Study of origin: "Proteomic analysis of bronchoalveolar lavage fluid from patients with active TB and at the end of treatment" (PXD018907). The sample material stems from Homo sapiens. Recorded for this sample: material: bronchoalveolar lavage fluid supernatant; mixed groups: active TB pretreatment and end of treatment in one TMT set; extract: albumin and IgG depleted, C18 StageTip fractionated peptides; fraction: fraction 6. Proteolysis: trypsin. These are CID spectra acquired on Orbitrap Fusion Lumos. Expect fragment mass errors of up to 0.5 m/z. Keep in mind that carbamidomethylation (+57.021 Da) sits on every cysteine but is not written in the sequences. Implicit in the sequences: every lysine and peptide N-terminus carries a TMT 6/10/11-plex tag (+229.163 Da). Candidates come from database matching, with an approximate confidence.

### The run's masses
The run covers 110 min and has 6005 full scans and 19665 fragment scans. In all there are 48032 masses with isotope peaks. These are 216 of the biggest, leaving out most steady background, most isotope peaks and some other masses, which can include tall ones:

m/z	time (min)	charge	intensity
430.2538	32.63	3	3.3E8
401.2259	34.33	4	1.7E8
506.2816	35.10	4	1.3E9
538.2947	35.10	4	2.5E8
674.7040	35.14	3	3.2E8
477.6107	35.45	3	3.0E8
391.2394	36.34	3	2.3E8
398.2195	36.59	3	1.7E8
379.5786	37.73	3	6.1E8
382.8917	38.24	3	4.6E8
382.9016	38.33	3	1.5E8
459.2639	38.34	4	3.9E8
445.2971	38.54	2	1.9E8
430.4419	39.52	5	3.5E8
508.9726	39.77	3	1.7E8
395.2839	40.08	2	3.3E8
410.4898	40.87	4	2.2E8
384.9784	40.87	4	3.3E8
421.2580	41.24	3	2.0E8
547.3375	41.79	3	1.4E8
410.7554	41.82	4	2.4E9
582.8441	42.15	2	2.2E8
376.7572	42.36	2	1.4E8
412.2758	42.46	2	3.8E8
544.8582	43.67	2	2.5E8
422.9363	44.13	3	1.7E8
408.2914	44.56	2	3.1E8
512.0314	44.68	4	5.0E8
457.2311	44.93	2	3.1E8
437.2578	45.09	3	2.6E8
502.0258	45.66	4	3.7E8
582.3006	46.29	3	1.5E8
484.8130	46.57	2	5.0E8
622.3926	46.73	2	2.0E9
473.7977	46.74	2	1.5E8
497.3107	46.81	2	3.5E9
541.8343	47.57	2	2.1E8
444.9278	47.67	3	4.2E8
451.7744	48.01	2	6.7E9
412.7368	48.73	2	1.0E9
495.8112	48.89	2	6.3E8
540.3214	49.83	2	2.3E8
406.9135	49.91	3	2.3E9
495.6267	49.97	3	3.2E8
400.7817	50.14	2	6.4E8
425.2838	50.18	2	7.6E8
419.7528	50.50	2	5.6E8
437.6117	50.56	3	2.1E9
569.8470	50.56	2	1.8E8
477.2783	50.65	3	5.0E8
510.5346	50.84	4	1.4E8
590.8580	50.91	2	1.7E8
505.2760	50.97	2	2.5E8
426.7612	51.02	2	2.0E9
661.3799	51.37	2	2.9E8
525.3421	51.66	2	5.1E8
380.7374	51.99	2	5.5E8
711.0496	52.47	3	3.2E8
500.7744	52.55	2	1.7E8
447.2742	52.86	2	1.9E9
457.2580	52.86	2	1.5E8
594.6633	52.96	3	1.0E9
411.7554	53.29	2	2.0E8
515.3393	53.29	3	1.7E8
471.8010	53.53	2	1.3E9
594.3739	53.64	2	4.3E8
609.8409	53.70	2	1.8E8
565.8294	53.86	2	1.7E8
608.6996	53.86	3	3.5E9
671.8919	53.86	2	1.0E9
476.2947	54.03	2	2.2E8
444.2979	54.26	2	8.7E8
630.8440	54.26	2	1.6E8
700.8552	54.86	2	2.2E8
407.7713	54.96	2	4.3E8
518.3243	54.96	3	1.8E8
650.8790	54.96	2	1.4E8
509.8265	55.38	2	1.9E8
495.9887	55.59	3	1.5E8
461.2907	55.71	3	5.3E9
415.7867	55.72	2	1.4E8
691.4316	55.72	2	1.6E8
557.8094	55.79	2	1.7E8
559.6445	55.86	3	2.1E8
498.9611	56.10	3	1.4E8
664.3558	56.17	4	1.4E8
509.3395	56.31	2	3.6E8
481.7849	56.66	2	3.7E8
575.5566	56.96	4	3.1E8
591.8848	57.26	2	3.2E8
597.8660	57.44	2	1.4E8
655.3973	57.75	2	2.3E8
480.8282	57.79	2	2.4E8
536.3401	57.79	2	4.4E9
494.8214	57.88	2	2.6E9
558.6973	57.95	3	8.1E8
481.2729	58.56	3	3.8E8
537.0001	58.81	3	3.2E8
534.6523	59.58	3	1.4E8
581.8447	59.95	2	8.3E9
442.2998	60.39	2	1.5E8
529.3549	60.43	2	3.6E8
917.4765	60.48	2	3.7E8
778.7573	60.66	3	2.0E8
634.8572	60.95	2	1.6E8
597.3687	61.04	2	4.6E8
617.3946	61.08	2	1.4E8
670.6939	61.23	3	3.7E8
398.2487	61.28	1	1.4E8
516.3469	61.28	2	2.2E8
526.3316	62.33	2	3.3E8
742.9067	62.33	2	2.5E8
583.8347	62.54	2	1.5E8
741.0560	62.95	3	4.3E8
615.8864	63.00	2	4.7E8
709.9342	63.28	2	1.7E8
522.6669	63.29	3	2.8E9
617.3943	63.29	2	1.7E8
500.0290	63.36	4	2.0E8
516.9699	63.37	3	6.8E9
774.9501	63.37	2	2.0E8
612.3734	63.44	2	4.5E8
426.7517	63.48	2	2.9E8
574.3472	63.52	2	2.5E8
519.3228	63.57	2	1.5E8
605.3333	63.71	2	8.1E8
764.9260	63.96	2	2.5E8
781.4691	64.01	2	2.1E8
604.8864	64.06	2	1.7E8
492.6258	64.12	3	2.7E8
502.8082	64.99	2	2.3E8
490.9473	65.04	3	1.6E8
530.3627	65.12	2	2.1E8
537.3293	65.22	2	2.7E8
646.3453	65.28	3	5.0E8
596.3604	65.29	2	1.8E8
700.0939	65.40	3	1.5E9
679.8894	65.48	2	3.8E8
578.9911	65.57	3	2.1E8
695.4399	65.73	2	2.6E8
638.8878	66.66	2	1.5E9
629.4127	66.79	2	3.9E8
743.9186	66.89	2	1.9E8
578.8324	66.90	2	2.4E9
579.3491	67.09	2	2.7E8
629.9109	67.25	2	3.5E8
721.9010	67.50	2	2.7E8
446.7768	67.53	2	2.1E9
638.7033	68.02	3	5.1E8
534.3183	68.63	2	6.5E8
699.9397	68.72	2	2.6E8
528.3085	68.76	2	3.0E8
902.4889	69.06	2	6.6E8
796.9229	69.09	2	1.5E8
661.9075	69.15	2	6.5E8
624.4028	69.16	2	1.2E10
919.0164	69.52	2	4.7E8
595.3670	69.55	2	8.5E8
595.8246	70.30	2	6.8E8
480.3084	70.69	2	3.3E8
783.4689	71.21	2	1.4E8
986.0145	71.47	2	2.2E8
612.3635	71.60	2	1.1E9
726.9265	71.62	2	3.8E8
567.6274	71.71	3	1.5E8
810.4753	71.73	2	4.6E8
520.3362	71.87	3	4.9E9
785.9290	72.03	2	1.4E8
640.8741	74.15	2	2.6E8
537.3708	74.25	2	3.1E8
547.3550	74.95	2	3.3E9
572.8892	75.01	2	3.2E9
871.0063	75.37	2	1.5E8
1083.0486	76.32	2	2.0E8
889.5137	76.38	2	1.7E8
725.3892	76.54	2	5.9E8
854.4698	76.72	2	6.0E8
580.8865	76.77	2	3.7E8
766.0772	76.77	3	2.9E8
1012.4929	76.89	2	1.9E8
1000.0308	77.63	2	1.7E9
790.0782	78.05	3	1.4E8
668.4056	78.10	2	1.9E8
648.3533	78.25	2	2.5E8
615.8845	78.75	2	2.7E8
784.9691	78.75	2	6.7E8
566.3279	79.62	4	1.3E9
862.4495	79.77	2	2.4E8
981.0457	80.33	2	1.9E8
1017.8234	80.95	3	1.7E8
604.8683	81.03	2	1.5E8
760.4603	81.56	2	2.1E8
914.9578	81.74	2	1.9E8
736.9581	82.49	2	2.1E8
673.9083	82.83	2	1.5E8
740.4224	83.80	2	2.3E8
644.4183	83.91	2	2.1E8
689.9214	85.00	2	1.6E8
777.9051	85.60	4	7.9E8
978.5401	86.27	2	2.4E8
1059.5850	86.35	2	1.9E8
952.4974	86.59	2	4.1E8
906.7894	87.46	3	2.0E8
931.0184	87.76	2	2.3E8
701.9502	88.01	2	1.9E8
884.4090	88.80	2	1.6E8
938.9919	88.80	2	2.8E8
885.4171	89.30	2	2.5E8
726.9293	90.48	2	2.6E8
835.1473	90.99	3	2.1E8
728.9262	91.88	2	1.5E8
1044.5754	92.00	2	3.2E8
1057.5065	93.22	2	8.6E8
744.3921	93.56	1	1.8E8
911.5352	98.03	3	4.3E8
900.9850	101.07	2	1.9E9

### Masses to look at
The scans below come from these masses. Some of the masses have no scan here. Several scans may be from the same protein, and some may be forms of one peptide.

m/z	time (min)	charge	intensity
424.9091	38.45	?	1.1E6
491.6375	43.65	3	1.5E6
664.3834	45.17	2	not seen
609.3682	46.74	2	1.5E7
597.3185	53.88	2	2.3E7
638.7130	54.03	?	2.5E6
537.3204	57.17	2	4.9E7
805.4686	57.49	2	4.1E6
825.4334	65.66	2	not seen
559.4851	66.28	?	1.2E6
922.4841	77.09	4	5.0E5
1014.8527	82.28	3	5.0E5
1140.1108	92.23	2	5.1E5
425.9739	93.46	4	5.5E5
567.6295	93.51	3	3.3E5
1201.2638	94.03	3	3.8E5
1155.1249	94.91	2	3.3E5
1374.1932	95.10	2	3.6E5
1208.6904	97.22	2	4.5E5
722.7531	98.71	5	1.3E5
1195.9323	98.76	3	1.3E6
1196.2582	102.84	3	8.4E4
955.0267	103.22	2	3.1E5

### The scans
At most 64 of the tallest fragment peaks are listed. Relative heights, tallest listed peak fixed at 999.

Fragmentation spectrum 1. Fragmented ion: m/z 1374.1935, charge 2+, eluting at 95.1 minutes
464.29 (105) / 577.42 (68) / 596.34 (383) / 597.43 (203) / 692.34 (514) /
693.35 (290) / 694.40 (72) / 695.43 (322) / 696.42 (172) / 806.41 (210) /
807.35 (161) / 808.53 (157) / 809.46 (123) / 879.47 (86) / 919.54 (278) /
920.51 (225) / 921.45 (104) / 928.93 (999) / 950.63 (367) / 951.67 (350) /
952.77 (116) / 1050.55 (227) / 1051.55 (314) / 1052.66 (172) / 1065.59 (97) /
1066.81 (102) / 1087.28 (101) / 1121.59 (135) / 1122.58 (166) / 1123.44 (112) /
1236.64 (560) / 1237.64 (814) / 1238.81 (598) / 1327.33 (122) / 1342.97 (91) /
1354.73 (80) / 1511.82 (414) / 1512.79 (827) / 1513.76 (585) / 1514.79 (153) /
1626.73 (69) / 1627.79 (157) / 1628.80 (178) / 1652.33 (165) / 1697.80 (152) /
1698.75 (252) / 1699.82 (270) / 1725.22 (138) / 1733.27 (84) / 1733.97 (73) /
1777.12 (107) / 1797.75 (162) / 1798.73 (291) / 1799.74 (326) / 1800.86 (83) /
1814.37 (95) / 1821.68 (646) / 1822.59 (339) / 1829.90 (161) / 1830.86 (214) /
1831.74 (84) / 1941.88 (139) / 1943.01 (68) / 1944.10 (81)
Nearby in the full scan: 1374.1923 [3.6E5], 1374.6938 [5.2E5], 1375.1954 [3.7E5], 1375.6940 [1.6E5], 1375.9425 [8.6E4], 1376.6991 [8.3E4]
Rank 1: AYIDNLMADGTCQDAAIVGYK
Match probability: 0.99
Protein: Profilin-1 (PFN1, P07737)
Annotation:
b9	1236.64
b4	692.34
y12	1511.82
y3	596.34
y7	950.63
y4	695.43
b4 iso1	693.35
b6	919.54
b7	1050.55
b5	806.41
y4 iso1	696.42
b14	1797.75
y5	808.53
y14	1697.80
y16	1941.88
b8	1121.59
b2	464.29
y8	1065.59
y6	879.47
y13	1626.73
y16 iso1	1943.01
b3	577.42

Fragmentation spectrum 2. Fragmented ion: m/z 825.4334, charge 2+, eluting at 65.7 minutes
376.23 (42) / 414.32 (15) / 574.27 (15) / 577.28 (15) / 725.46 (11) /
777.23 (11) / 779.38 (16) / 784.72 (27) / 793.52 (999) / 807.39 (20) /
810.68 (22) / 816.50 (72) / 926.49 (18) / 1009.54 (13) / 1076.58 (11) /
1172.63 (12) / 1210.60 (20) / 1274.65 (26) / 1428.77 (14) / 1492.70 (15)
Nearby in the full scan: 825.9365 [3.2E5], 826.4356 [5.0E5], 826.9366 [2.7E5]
Rank 1: ALYM(ox)FSSNDK
Match probability: 0.90
Protein: Aldehyde dehydrogenase, dimeric NADP-preferring (ALDH3A1, P30838)
Annotation:
parent-H2O^2	816.50
y1	376.23
b9	1274.65
b2	414.32

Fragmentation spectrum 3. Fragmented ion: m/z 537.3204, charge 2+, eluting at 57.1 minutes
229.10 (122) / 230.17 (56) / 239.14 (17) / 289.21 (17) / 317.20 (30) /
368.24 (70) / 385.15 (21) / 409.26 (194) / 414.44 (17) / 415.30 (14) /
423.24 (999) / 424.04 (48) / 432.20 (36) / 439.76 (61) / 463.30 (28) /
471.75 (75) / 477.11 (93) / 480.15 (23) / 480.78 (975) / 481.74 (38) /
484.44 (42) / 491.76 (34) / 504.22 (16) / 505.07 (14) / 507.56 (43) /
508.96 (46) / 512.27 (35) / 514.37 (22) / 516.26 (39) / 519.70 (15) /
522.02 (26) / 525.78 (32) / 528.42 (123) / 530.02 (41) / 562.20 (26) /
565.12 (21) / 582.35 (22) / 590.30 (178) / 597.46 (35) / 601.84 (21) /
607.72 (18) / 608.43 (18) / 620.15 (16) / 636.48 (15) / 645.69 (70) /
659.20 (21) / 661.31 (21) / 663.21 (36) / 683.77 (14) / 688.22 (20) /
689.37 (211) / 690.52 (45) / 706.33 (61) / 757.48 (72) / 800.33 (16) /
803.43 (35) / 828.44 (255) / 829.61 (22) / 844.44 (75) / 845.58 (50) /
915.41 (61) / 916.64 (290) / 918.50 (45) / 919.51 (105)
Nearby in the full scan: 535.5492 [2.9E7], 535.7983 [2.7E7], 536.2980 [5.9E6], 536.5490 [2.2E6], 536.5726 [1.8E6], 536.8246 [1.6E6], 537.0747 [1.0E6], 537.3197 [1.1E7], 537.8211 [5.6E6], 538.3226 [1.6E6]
Rank 1: SCLVRPL
Match probability: 0.99
Protein: Aldehyde dehydrogenase, dimeric NADP-preferring (ALDH3A1, P30838)
Annotation:
b5^2	423.24
b5-NH3	828.44
b4	689.37
b3	590.30
parent-H2O^2	528.42
y2	229.10
b2	477.11
y6	757.48
y3-NH3	368.24
b4 iso1	690.52
y4	484.44
y5	597.46
b1	317.20
b5-NH3 iso1	829.61
y3	385.15
a1	289.21

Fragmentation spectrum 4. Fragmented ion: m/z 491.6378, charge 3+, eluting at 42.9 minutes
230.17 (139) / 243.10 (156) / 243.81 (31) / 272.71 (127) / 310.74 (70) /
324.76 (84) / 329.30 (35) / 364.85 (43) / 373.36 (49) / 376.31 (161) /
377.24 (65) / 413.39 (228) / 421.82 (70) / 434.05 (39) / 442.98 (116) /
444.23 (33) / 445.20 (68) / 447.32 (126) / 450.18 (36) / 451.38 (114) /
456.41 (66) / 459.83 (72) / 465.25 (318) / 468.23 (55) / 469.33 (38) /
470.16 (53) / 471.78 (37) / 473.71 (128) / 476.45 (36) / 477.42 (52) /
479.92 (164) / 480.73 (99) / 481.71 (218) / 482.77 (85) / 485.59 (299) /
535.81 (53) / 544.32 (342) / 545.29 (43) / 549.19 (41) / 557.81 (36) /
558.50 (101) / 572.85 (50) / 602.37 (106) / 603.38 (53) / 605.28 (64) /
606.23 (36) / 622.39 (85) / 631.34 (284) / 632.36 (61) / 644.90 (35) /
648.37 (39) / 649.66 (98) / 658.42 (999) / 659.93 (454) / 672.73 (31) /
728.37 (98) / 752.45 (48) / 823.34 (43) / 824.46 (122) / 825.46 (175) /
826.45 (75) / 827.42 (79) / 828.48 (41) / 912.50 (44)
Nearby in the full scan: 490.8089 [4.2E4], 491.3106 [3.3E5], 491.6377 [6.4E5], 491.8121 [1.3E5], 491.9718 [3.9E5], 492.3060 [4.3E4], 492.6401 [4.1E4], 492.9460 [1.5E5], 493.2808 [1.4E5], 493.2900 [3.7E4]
Rank 1: VRYPPSPAK
Match probability: 0.99
Protein: Aldehyde dehydrogenase, dimeric NADP-preferring (ALDH3A1, P30838)
Annotation:
y3	544.32
b6^2	465.25
y4	631.34
y6^2	413.39
y6	825.46
y1	376.31
b2^2	243.10
y3^2	272.71
y2	447.32
b5-H2O	824.46
y5	728.37
b3^2	324.76
y6 iso1	826.45
b5^2	421.82
y4 iso1	632.36
b2-NH3	468.23
y8^2	572.85
b4^2	373.36
b6-NH3	912.50
y3 iso1	545.29
b3	648.37
b1	329.30

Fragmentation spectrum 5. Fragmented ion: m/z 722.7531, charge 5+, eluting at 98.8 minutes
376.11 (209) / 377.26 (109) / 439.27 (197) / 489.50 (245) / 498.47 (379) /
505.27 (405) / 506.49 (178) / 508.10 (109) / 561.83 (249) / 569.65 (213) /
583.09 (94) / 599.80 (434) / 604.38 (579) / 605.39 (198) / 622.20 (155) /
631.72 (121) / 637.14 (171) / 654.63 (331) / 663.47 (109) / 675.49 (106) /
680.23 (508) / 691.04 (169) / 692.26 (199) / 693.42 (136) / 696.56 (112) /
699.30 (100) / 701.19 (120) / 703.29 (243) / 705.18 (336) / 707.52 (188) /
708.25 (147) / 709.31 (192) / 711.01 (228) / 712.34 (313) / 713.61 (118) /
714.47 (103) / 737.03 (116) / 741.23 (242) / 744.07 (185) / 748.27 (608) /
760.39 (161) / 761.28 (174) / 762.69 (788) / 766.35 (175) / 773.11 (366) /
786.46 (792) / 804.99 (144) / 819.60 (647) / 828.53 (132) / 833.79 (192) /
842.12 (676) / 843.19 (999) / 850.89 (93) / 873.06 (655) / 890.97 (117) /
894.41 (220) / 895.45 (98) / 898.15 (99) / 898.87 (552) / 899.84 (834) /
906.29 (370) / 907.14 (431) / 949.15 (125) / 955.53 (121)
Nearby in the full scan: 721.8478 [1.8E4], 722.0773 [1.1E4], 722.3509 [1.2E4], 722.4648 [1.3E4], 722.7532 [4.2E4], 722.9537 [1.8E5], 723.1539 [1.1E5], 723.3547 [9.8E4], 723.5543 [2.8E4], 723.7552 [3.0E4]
Rank 1: unassigned

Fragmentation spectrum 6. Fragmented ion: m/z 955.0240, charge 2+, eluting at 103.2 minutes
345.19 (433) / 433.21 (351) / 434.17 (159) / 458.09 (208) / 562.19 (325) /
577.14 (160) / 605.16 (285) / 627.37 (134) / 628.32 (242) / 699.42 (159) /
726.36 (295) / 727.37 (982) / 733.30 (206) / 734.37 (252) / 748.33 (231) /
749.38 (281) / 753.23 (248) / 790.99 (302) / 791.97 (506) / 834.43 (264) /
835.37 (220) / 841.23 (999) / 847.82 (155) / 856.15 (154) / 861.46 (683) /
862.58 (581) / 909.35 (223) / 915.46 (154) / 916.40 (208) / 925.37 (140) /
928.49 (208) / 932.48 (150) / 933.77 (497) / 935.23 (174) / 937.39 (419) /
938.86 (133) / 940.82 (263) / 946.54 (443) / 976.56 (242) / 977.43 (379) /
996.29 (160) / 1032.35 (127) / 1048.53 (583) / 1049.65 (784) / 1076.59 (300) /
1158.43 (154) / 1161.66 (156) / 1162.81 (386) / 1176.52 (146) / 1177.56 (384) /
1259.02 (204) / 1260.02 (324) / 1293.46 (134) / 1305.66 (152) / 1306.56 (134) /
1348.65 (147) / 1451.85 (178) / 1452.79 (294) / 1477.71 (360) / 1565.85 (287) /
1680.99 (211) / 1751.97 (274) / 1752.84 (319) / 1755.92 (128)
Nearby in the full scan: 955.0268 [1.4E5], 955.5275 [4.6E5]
Rank 1: DIFQTVDLWEGK
Match probability: 0.99
Protein: Transgelin-2 (TAGLN2, P37802) (or a close relative)
Annotation:
y5	861.46
b7	1048.53
b1	345.19
y2	433.21
y3	562.19
y10^2	726.36
b3	605.16
b5	834.43
y6	976.56
y4	748.33
b6-NH3	916.40
b2	458.09
b4	733.30
y10	1451.85
a3	577.14
b8	1161.66
b6-H2O	915.46
y8	1176.52

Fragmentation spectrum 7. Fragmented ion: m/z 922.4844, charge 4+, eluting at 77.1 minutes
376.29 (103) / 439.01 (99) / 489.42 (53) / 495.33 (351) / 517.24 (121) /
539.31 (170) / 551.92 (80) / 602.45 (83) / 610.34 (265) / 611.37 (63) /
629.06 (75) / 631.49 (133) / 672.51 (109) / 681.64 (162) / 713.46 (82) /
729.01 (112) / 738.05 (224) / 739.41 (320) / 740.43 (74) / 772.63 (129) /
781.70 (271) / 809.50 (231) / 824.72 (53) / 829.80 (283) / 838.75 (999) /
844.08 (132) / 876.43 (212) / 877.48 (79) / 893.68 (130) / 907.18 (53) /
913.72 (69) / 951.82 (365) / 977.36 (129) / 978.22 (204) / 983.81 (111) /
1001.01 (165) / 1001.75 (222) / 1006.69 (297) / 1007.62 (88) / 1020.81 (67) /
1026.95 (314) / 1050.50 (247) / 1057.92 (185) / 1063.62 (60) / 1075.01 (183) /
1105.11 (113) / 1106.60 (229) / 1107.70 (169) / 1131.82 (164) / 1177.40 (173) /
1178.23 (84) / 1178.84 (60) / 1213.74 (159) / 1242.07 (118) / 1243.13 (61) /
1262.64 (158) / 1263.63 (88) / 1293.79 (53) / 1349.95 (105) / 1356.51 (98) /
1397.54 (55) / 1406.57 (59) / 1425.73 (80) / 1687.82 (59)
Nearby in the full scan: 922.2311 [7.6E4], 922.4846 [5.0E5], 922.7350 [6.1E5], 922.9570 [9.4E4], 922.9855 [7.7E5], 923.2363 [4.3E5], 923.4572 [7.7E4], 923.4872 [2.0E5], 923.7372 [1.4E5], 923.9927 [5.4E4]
Rank 1: ATDKDITGTLSNPEVFNYGVETHEAYK
Match probability: 0.99
Protein: Ribosyldihydronicotinamide dehydrogenase [quinone] (NQO2, P16083)
Annotation:
b12^2	838.75
b14^2	951.82
b5^2	495.33
y4	739.41
b24^3	1026.95
y15^2	1006.69
b11^2	781.70
y3	610.34
b25^3	1050.50
y7	1106.60
b10^2	738.05
y5	876.43
y24^3	1057.92
b16^2	1075.01
y2	539.31
y7 iso1	1107.70
b15^2	1001.01
b17^2	1131.82
b9^2	681.64
y9	1262.64
y12^2	844.08
y13^2	893.68
y6	977.36
b3	517.24
b23^3	983.81
y22^2	1349.95
y1	376.29
y5^2	439.01
y9 iso1	1263.63
b7^2	602.45
y10^2	713.46
b6^2	551.92
y10	1425.73
y5 iso1	877.48
y4 iso1	740.43
y3 iso1	611.37
y16^2	1063.62

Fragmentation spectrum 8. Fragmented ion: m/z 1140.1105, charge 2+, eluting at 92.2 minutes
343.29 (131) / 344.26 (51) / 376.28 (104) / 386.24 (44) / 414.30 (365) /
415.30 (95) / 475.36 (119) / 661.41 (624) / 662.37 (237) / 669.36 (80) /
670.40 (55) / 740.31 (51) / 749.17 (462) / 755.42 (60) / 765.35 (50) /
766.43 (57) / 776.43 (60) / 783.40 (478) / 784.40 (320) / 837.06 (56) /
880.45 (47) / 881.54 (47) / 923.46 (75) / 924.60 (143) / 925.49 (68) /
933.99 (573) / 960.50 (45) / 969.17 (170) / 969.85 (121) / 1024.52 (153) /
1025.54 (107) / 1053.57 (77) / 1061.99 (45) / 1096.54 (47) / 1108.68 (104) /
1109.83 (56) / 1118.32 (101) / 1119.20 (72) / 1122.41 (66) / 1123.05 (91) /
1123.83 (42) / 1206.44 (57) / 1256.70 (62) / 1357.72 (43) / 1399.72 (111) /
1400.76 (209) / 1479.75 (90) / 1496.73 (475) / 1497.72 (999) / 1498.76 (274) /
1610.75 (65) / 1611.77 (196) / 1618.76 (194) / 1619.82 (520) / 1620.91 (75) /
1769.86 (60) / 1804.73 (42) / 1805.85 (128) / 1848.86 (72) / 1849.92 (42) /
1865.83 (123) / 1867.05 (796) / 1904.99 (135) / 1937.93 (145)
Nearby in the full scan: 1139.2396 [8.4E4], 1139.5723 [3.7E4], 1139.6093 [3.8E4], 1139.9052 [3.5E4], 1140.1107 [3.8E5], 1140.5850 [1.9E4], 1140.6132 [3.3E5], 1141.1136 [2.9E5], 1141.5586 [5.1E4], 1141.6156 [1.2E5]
Rank 1: LAPGTNPPFMTFDGEVK
Match probability: 0.99
Protein: Chloride intracellular channel protein 6 (CLIC6, Q96NY7)
Annotation:
y4	661.41
b6	783.40
y11	1496.73
y11^2	749.17
b2	414.30
y4 iso1	662.37
b13	1618.76
y16^2	969.17
y7	1024.52
y15-H2O^2	924.60
b1	343.29
y15	1865.83
y2	475.36
y10	1399.72
y7 iso1	1025.54
y1	376.28
b2 iso1	415.30
y11-NH3	1479.75
b5	669.36
y6	923.46
y15-NH3	1848.86
y12	1610.75
y5	776.43
a6	755.42
b6-NH3	766.43
b6-H2O	765.35
b7	880.45
a9	1096.54
b8-NH3	960.50
a2	386.24
b15	1804.73
y15-NH3 iso1	1849.92

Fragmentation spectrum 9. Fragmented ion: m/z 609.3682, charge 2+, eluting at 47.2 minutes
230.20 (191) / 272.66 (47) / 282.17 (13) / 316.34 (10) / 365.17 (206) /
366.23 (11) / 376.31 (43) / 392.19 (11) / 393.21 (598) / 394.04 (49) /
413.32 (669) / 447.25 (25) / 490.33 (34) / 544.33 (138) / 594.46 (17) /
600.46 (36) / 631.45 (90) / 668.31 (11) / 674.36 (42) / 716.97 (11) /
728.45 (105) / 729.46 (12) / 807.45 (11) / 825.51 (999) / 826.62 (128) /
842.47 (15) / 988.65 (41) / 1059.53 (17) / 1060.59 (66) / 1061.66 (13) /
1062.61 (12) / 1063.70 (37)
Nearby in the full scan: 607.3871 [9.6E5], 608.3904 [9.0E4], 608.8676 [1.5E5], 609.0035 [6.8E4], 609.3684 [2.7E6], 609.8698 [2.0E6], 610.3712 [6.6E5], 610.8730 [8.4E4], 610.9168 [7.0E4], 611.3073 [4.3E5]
Relative to scan 4, the neutral mass is about 255.17 Da lighter. The peaks in common include scan 4's y1, y2, y3, y4, y5, y6 and y6^2. Shifted by that mass: that scan's b3 to 393.21 (b1 here).
Rank 1: YPPSPAK
Match probability: 0.99
Protein: Aldehyde dehydrogenase, dimeric NADP-preferring (ALDH3A1, P30838)
Annotation:
y6	825.51
y6^2	413.32
b1	393.21
a1	365.17
y3	544.33
y6 iso1	826.62
y5	728.45
y4	631.45
b1 iso1	394.04
y1	376.31
b4	674.36
parent-H2O^2	600.46
b2	490.33
y2	447.25
b6	842.47
y5 iso1	729.46
y6-H2O	807.45

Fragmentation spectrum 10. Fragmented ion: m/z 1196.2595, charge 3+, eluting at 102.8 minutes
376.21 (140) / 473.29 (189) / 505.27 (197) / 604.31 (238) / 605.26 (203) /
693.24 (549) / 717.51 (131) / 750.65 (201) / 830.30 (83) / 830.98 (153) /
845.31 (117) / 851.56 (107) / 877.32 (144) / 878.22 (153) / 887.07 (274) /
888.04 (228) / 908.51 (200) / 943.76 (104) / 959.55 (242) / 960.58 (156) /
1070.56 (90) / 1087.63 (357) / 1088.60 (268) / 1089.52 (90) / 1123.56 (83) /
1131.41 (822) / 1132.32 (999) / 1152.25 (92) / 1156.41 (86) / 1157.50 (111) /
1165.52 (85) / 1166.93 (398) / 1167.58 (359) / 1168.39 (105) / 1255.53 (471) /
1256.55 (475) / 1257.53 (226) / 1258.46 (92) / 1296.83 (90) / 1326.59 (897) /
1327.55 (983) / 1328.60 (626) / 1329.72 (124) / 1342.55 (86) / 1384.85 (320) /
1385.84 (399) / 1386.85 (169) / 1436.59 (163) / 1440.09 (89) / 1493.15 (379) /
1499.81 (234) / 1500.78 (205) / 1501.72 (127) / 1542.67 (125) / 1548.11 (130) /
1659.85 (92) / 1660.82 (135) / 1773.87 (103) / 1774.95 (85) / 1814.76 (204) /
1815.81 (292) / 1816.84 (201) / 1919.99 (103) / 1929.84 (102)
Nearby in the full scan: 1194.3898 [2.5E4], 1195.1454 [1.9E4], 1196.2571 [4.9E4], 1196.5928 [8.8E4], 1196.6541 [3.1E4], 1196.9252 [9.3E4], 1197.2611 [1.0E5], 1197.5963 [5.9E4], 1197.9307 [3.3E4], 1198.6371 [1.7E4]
Rank 1: FMN(deam)SGQTCVAPDYILCDPSIQNQIVEK
Match probability: 0.70
Next best: FMNSGQ(deam)TCVAPDYILCDPSIQNQIVEK - 0.15
Protein: Aldehyde dehydrogenase, dimeric NADP-preferring (ALDH3A1, P30838)
Annotation under the best match:
b10	1326.59
y17^2	1131.41
b4-NH3 or y10^2	693.24
b9	1255.53
y18^2	1166.93
y7	1087.63
y10	1384.85
y13^2	887.07
y7 iso1	1088.60
y6	959.55
y3	604.31
y11	1499.81
y11 iso1	1500.78
b14	1814.76
y11^2	750.65
y2	505.27
y6 iso1	960.58
b6-H2O	877.32
y1	376.21
y4	717.51
b13^2	851.56
y14^2	943.76
y12	1659.85
y7-NH3	1070.56
b8	1156.41

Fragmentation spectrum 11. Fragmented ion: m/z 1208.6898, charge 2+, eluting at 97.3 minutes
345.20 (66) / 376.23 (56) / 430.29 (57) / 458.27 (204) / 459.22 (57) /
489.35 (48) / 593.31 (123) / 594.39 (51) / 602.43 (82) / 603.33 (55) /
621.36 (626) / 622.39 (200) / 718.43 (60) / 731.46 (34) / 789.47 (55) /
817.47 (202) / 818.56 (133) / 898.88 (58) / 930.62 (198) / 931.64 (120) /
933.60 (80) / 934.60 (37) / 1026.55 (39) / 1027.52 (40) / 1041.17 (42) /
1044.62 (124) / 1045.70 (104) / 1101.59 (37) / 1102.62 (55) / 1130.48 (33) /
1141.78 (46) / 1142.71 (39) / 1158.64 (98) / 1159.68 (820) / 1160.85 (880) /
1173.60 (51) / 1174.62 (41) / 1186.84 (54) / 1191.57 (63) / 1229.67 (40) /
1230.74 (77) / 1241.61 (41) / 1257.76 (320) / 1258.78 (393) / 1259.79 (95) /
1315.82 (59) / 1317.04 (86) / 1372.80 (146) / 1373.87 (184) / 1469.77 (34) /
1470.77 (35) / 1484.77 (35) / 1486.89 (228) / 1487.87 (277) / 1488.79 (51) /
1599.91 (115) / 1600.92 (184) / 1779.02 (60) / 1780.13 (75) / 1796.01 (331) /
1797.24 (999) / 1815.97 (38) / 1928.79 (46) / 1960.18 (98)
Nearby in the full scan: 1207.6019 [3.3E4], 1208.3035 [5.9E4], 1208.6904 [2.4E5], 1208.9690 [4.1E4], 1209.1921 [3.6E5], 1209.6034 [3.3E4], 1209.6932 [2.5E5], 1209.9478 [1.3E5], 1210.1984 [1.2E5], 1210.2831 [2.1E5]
Rank 1: DLYPVINGGVPETTELLK
Match probability: 0.99
Protein: Aldehyde dehydrogenase, dimeric NADP-preferring (ALDH3A1, P30838)
Annotation:
y8	1159.68
b3	621.36
y9	1258.78
y15	1796.01
b10	1257.76
y12	1486.89
b2	458.27
b5	817.47
b3 iso1	622.39
b6	930.62
y11	1372.80
b5 iso1	818.56
b7	1044.62
a3	593.31
b6 iso1	931.64
y13	1599.91
b7 iso1	1045.70
b9	1158.64
y9 iso1	1259.79
y3	602.43
y6	933.60
y15-NH3 iso1	1780.13
b1	345.20
y15-NH3	1779.02
b4	718.43
y10	1315.82
a2	430.29
b2 iso1	459.22
y1	376.23
a5	789.47
y2	489.35
b7-NH3	1027.52
a10	1229.67
b7-H2O	1026.55
y6 iso1	934.60
b8	1101.59
y12-NH3 iso1	1470.77
y4	731.46
y12-NH3	1469.77

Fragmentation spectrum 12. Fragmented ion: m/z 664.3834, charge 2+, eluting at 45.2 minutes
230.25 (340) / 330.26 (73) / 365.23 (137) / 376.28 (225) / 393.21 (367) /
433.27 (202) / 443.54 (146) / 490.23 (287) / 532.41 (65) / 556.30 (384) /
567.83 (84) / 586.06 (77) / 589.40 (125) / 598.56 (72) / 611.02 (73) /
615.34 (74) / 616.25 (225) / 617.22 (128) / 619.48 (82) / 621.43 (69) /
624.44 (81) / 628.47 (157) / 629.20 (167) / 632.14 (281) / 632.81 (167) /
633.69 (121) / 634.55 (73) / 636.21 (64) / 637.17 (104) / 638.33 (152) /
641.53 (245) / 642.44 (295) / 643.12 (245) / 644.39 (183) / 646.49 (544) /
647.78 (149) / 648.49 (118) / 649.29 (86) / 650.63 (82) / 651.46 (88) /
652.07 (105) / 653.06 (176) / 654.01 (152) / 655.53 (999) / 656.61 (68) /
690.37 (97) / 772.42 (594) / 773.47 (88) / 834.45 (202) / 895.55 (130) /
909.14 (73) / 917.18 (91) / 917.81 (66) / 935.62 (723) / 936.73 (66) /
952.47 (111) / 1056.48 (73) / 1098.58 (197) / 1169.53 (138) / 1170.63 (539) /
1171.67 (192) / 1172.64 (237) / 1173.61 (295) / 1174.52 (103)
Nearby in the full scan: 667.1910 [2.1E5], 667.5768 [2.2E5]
Rank 1: YTGSTGVGK
Match probability: 0.99
Protein: Aldehyde dehydrogenase, dimeric NADP-preferring (ALDH3A1, P30838)
Annotation:
parent-H2O^2	655.53
y8	935.62
b1	393.21
y1	376.28
y2	433.27
y7	834.45
b4	638.33
a1	365.23
b7	895.55
y4	589.40
b8	952.47
y5	690.37
y8 iso1	936.73
y3	532.41

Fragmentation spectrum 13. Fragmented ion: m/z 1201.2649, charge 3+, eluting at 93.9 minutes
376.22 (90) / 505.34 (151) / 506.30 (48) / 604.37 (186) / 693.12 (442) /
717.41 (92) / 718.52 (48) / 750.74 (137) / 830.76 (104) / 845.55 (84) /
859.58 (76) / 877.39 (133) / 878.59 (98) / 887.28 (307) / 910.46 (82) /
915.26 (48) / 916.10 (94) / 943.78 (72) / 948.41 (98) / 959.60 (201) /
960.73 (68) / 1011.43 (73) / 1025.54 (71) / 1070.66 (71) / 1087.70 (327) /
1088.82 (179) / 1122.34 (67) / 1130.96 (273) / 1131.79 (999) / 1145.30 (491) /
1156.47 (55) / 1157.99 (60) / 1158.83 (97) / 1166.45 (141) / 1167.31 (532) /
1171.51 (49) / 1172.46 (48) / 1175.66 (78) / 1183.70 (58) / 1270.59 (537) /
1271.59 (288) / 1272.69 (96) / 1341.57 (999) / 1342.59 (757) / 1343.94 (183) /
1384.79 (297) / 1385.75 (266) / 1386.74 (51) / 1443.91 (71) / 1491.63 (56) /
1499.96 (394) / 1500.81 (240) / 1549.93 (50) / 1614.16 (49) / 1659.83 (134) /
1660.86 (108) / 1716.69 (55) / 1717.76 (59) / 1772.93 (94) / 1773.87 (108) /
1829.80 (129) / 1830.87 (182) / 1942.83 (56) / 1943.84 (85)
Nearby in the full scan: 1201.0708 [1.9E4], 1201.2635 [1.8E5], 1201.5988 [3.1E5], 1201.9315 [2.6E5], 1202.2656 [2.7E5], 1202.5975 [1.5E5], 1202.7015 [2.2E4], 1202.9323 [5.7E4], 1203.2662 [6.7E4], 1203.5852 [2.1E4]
Rank 1: FM(ox)NSGQTCVAPDYILCDPSIQNQIVEK
Match probability: 0.99
Protein: Aldehyde dehydrogenase, dimeric NADP-preferring (ALDH3A1, P30838)
Annotation:
b10	1341.57
b10 iso1	1342.59
b9	1270.59
y10^2	693.12
b24^2 or y11	1499.96
y7	1087.70
y13^2	887.28
y10	1384.79
b9 iso1	1271.59
y17^2	1130.96
y10 iso1	1385.75
y6	959.60
y3	604.37
y7 iso1	1088.82
y2	505.34
y18^2	1166.45
y11^2	750.74
y12	1659.83
b14	1829.80
y13 iso1	1773.87
y12 iso1	1660.86
y12^2	830.76
y13	1772.93
y4	717.41
y1	376.22
y5	845.55
b6	910.46
b7	1011.43
y14^2	943.78
y15^2	1025.54
y7-NH3	1070.66
y6 iso1	960.73
y17-H2O^2	1122.34
b13 iso1	1717.76
y8-NH3	1183.70
b15	1942.83
b13	1716.69
b8	1171.51
y4 iso1	718.52

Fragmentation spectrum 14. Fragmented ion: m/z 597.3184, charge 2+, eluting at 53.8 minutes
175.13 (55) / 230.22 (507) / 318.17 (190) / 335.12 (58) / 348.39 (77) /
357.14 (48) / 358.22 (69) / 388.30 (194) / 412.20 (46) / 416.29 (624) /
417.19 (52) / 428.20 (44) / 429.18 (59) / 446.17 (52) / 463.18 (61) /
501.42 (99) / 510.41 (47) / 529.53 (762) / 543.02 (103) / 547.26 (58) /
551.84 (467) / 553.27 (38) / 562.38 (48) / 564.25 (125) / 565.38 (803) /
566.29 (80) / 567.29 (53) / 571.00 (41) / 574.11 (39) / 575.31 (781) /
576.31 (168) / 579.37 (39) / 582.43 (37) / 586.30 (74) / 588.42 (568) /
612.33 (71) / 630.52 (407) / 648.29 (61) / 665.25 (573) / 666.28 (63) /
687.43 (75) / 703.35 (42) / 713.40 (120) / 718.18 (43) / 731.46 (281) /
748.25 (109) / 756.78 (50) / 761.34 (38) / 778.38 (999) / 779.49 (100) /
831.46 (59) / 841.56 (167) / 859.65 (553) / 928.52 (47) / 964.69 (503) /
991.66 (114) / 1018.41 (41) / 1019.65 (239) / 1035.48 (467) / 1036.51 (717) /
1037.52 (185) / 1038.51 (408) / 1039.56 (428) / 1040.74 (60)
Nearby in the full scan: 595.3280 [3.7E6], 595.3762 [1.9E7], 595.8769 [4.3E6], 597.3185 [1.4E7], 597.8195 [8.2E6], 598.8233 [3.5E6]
Rank 1: WITTQCR
Match probability: 0.99
Protein: Transgelin-2 (TAGLN2, P37802)
Annotation:
y6	778.38
b2	529.53
b1	416.29
y5	665.25
parent-H2O^2	588.42
b5	859.65
b3	630.52
b4	731.46
b6	1019.65
a1	388.30
y2-NH3	318.17
b5-H2O	841.56
y4	564.25
b4-H2O	713.40
y6 iso1	779.49
a2	501.42
b3-H2O	612.33
y5 iso1	666.28
y5-NH3	648.29
y3	463.18
y4-NH3	547.26
y2	335.12
y1	175.13
b1 iso1	417.19
y3-NH3	446.17
y6-NH3	761.34

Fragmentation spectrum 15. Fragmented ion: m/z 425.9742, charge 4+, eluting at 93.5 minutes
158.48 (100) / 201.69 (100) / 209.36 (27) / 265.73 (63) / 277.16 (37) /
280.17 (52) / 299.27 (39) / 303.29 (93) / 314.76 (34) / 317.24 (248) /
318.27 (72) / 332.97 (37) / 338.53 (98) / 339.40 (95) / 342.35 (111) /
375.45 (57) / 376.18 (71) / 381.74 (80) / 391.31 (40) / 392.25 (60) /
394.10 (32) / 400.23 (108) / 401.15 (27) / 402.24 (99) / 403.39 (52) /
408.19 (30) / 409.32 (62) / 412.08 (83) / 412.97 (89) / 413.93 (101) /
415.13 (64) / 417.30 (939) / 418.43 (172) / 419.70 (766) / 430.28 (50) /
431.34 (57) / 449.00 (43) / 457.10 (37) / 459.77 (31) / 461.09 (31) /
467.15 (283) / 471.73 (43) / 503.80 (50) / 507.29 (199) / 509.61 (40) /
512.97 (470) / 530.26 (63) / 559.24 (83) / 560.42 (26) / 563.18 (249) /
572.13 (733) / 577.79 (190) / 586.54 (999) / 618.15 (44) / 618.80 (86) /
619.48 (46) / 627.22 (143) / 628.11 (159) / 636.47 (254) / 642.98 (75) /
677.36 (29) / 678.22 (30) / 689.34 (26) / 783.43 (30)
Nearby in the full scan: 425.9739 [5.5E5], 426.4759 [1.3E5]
Rank 1: SLEEAIQFINQR with an aluminium ion in place of three protons (+23.958 Da) (unlocalised)
Match probability: 0.90
Protein: Aldehyde dehydrogenase, dimeric NADP-preferring (ALDH3A1, P30838)
Annotation:
b8^2	586.54
y3	417.30
y9^2	572.13
b7^2	512.97
y10^2	636.47
b1	317.24
y3 iso1	418.43
y3-NH3	400.23
a2	402.24
y2	303.29
b3	559.24
y4	530.26
b2	430.28
b5	783.43
y5	677.36
y3-NH3 iso1	401.15
b3 iso1	560.42

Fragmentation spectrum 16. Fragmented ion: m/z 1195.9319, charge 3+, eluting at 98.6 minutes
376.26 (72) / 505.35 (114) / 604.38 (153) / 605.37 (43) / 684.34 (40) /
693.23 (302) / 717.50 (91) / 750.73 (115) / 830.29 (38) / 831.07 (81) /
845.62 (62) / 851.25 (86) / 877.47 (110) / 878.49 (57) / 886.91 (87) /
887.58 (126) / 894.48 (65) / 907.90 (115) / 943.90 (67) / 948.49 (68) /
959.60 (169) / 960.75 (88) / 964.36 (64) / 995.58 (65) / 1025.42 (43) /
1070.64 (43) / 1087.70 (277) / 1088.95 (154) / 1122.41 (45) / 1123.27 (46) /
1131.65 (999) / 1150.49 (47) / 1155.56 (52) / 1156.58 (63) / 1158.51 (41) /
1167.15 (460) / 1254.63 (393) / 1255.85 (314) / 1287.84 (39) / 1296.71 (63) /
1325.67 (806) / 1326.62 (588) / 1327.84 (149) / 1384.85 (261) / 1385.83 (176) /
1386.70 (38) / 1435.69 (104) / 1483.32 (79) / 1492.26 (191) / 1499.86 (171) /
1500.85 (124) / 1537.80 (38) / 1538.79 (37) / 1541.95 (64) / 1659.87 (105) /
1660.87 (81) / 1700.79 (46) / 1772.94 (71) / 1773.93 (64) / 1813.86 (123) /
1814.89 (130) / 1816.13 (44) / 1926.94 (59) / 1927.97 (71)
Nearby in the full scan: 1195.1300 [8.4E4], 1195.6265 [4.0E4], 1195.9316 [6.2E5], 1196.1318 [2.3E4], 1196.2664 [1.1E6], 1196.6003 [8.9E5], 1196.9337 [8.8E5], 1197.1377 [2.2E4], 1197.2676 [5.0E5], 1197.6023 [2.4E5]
Against scan 13, this peptide measures about 16.00 Da lighter. Shared peaks include that scan's y7, y10, y10^2, y11^2, y12, y13, y13^2 and y15^2. Shifted by that mass: scan 13's b6 to 894.48, b7 to 995.58, b8 to 1155.56, b9 to 1254.63, b10 to 1325.67.
Rank 1: FMNSGQTCVAPDYILCDPSIQNQIVEK
Match probability: 0.99
Protein: Aldehyde dehydrogenase, dimeric NADP-preferring (ALDH3A1, P30838)
Annotation:
b10	1325.67
b10 iso1	1326.62
b9	1254.63
y10^2	693.23
y7	1087.70
y10	1384.85
y10 iso1	1385.83
y11	1499.86
y6	959.60
y3	604.38
b14 iso1	1814.89
y11 iso1	1500.85
b14	1813.86
y11^2	750.73
b14^2	907.90
y2	505.35
b6-NH3	877.47
y12	1659.87
y4	717.50
y6 iso1	960.75
y13^2	886.91
b13^2	851.25
y12 iso1	1660.87
y1	376.26
b15 iso1	1927.97
y13	1772.94
b7	995.58
b6	894.48
y13 iso1	1773.93
y5	845.62
b15	1926.94
b6-NH3 iso1	878.49
b8	1155.56
b13	1700.79
y7-NH3	1070.64
y15^2	1025.42
y9	1287.84
b12	1537.80
b12 iso1	1538.79

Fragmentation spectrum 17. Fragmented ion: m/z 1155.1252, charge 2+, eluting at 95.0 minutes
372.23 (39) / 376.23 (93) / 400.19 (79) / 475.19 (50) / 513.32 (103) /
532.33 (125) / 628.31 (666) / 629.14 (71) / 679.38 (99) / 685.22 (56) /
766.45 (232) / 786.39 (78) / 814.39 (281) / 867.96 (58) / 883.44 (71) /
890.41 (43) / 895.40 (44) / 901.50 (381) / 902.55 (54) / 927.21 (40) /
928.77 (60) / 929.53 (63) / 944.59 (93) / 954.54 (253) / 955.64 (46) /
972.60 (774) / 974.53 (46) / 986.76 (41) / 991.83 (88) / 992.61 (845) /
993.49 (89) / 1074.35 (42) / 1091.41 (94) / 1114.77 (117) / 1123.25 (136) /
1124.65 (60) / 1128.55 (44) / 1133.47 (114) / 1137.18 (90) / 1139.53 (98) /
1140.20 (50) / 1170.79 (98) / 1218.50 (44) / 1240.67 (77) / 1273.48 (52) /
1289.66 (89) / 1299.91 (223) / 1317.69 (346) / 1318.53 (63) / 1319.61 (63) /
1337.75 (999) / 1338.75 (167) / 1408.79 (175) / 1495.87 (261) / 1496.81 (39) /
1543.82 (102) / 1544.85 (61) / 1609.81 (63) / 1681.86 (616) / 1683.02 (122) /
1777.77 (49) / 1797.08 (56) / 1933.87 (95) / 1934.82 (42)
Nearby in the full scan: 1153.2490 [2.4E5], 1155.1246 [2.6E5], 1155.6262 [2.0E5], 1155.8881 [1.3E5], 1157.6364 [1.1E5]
Rank 1: GILDGESAPTFPESFGVK
Match probability: 0.99
Protein: ADP-ribosylhydrolase ARH1 (ADPRH, P54922)
Annotation:
y10	1337.75
y7	992.61
b8	972.60
b4	628.31
y14	1681.86
b7	901.50
b11	1317.69
b6	814.39
y12	1495.87
b8-H2O	954.54
y5	766.45
y11	1408.79
y10 iso1	1338.75
y3	532.33
y14 iso1	1683.02
b3	513.32
b13	1543.82
y4	679.38
y8	1139.53
b10	1170.79
b17	1933.87
y1	376.23
a8	944.59
y7 iso1	993.49
a11	1289.66
b2	400.19
a6	786.39
y9	1240.67
b4 iso1	629.14
b7-H2O	883.44
y10-H2O	1319.61
b11 iso1	1318.53
b13 iso1	1544.85
b7 iso1	902.55
b15	1777.77
y7-H2O	974.53
y6	895.40
b17 iso1	1934.82
y12 iso1	1496.81
a2	372.23

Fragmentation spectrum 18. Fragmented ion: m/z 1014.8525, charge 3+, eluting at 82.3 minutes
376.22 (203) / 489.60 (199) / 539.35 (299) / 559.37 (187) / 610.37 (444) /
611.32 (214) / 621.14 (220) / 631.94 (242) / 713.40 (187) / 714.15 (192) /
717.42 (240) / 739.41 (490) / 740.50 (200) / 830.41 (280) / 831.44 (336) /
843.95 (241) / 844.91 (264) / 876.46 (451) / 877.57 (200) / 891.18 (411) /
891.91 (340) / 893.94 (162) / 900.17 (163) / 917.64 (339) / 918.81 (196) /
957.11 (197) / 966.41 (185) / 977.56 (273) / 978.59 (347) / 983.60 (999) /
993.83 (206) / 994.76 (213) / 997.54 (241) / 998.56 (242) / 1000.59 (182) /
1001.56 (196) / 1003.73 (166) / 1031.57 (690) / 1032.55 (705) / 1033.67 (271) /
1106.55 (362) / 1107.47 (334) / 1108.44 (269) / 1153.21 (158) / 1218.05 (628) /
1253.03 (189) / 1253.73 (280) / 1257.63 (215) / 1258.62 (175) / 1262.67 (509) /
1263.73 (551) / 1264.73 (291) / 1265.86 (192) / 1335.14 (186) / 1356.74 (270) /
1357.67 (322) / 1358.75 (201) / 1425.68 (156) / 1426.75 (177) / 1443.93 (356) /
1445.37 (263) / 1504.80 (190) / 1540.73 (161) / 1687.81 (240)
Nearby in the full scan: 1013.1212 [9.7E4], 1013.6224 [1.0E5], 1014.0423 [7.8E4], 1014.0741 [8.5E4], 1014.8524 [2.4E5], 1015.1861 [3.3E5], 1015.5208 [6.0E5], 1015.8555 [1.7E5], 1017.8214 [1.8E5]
Compared with scan 7, this peptide measures about 644.37 Da lighter. Shared peaks include that scan's y5, y6, y7, y9, y10, y10^2, y12^2 and y13^2.
Rank 1: DITGTLSNPEVFNYGVETHEAYK
Match probability: 0.99
Protein: Ribosyldihydronicotinamide dehydrogenase [quinone] (NQO2, P16083)
Annotation:
b8	1031.57
y9	1262.67
y4	739.41
y5	876.46
y3	610.37
b14^2	891.18
y7	1106.55
b7	917.64
y2	539.35
b6	830.41
y6	977.56
b11	1356.74
y9^2	631.94
y12^2	843.95
y15-H2O^2	997.54
b5	717.42
b10	1257.63
y3 iso1	611.32
y1	376.22
y4 iso1	740.50
y5 iso1	877.57
b7 iso1	918.81
b21^2	1253.03
y10^2	713.40
b3	559.37
b10 iso1	1258.62
y22^3	900.17
y13^2	893.94
y10	1425.68

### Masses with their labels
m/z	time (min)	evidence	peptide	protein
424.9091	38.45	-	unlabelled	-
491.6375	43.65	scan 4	VRYPPSPAK	ALDH3A1
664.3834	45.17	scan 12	YTGSTGVGK	ALDH3A1
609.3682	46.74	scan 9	YPPSPAK	ALDH3A1
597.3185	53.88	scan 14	WITTQCR	TAGLN2
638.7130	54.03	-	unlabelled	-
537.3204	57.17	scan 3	SCLVRPL	ALDH3A1
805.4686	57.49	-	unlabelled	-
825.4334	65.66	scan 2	ALYM(ox)FSSNDK	ALDH3A1
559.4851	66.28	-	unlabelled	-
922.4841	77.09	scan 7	ATDKDITGTLSNPEVFNYGVETHEAYK	NQO2
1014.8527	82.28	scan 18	DITGTLSNPEVFNYGVETHEAYK	NQO2
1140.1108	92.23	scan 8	LAPGTNPPFMTFDGEVK	CLIC6
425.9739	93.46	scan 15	SLEEAIQFINQR with an aluminium ion in place of three protons (+23.958 Da); the site is not settled	ALDH3A1
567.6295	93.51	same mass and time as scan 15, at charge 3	SLEEAIQFINQR + an aluminium ion in place of three protons (+23.958 Da) (site open)	ALDH3A1
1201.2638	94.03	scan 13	FM(ox)NSGQTCVAPDYILCDPSIQNQIVEK	ALDH3A1
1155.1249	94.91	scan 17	GILDGESAPTFPESFGVK	ADPRH
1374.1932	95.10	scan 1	AYIDNLMADGTCQDAAIVGYK	PFN1
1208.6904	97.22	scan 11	DLYPVINGGVPETTELLK	ALDH3A1
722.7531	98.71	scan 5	unlabelled	-
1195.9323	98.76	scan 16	FMNSGQTCVAPDYILCDPSIQNQIVEK	ALDH3A1
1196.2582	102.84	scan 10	FMN(deam)SGQTCVAPDYILCDPSIQNQIVEK (site uncertain)	ALDH3A1
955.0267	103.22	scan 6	DIFQTVDLWEGK	TAGLN2 (or a close relative)

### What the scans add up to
- Scans 2, 3, 4, 9, 10, 11, 12, 13, 15 and 16: 8 peptides of Aldehyde dehydrogenase, dimeric NADP-preferring (ALDH3A1, P30838). These scans cover residues 161-178, 186-194, 237-263, 347-358, 363-372, 427-433 and 441-449 of its 453 residues.
- Scans 6 and 14: 2 peptides of Transgelin-2 (TAGLN2, P37802). These scans cover residues 33-39 and 109-120 of its 199 residues. 1 of the peptides could also come from a close relative.
- Scans 7 and 18: 2 peptides of Ribosyldihydronicotinamide dehydrogenase [quinone] (NQO2, P16083). These scans cover residues 51-77 of its 231 residues.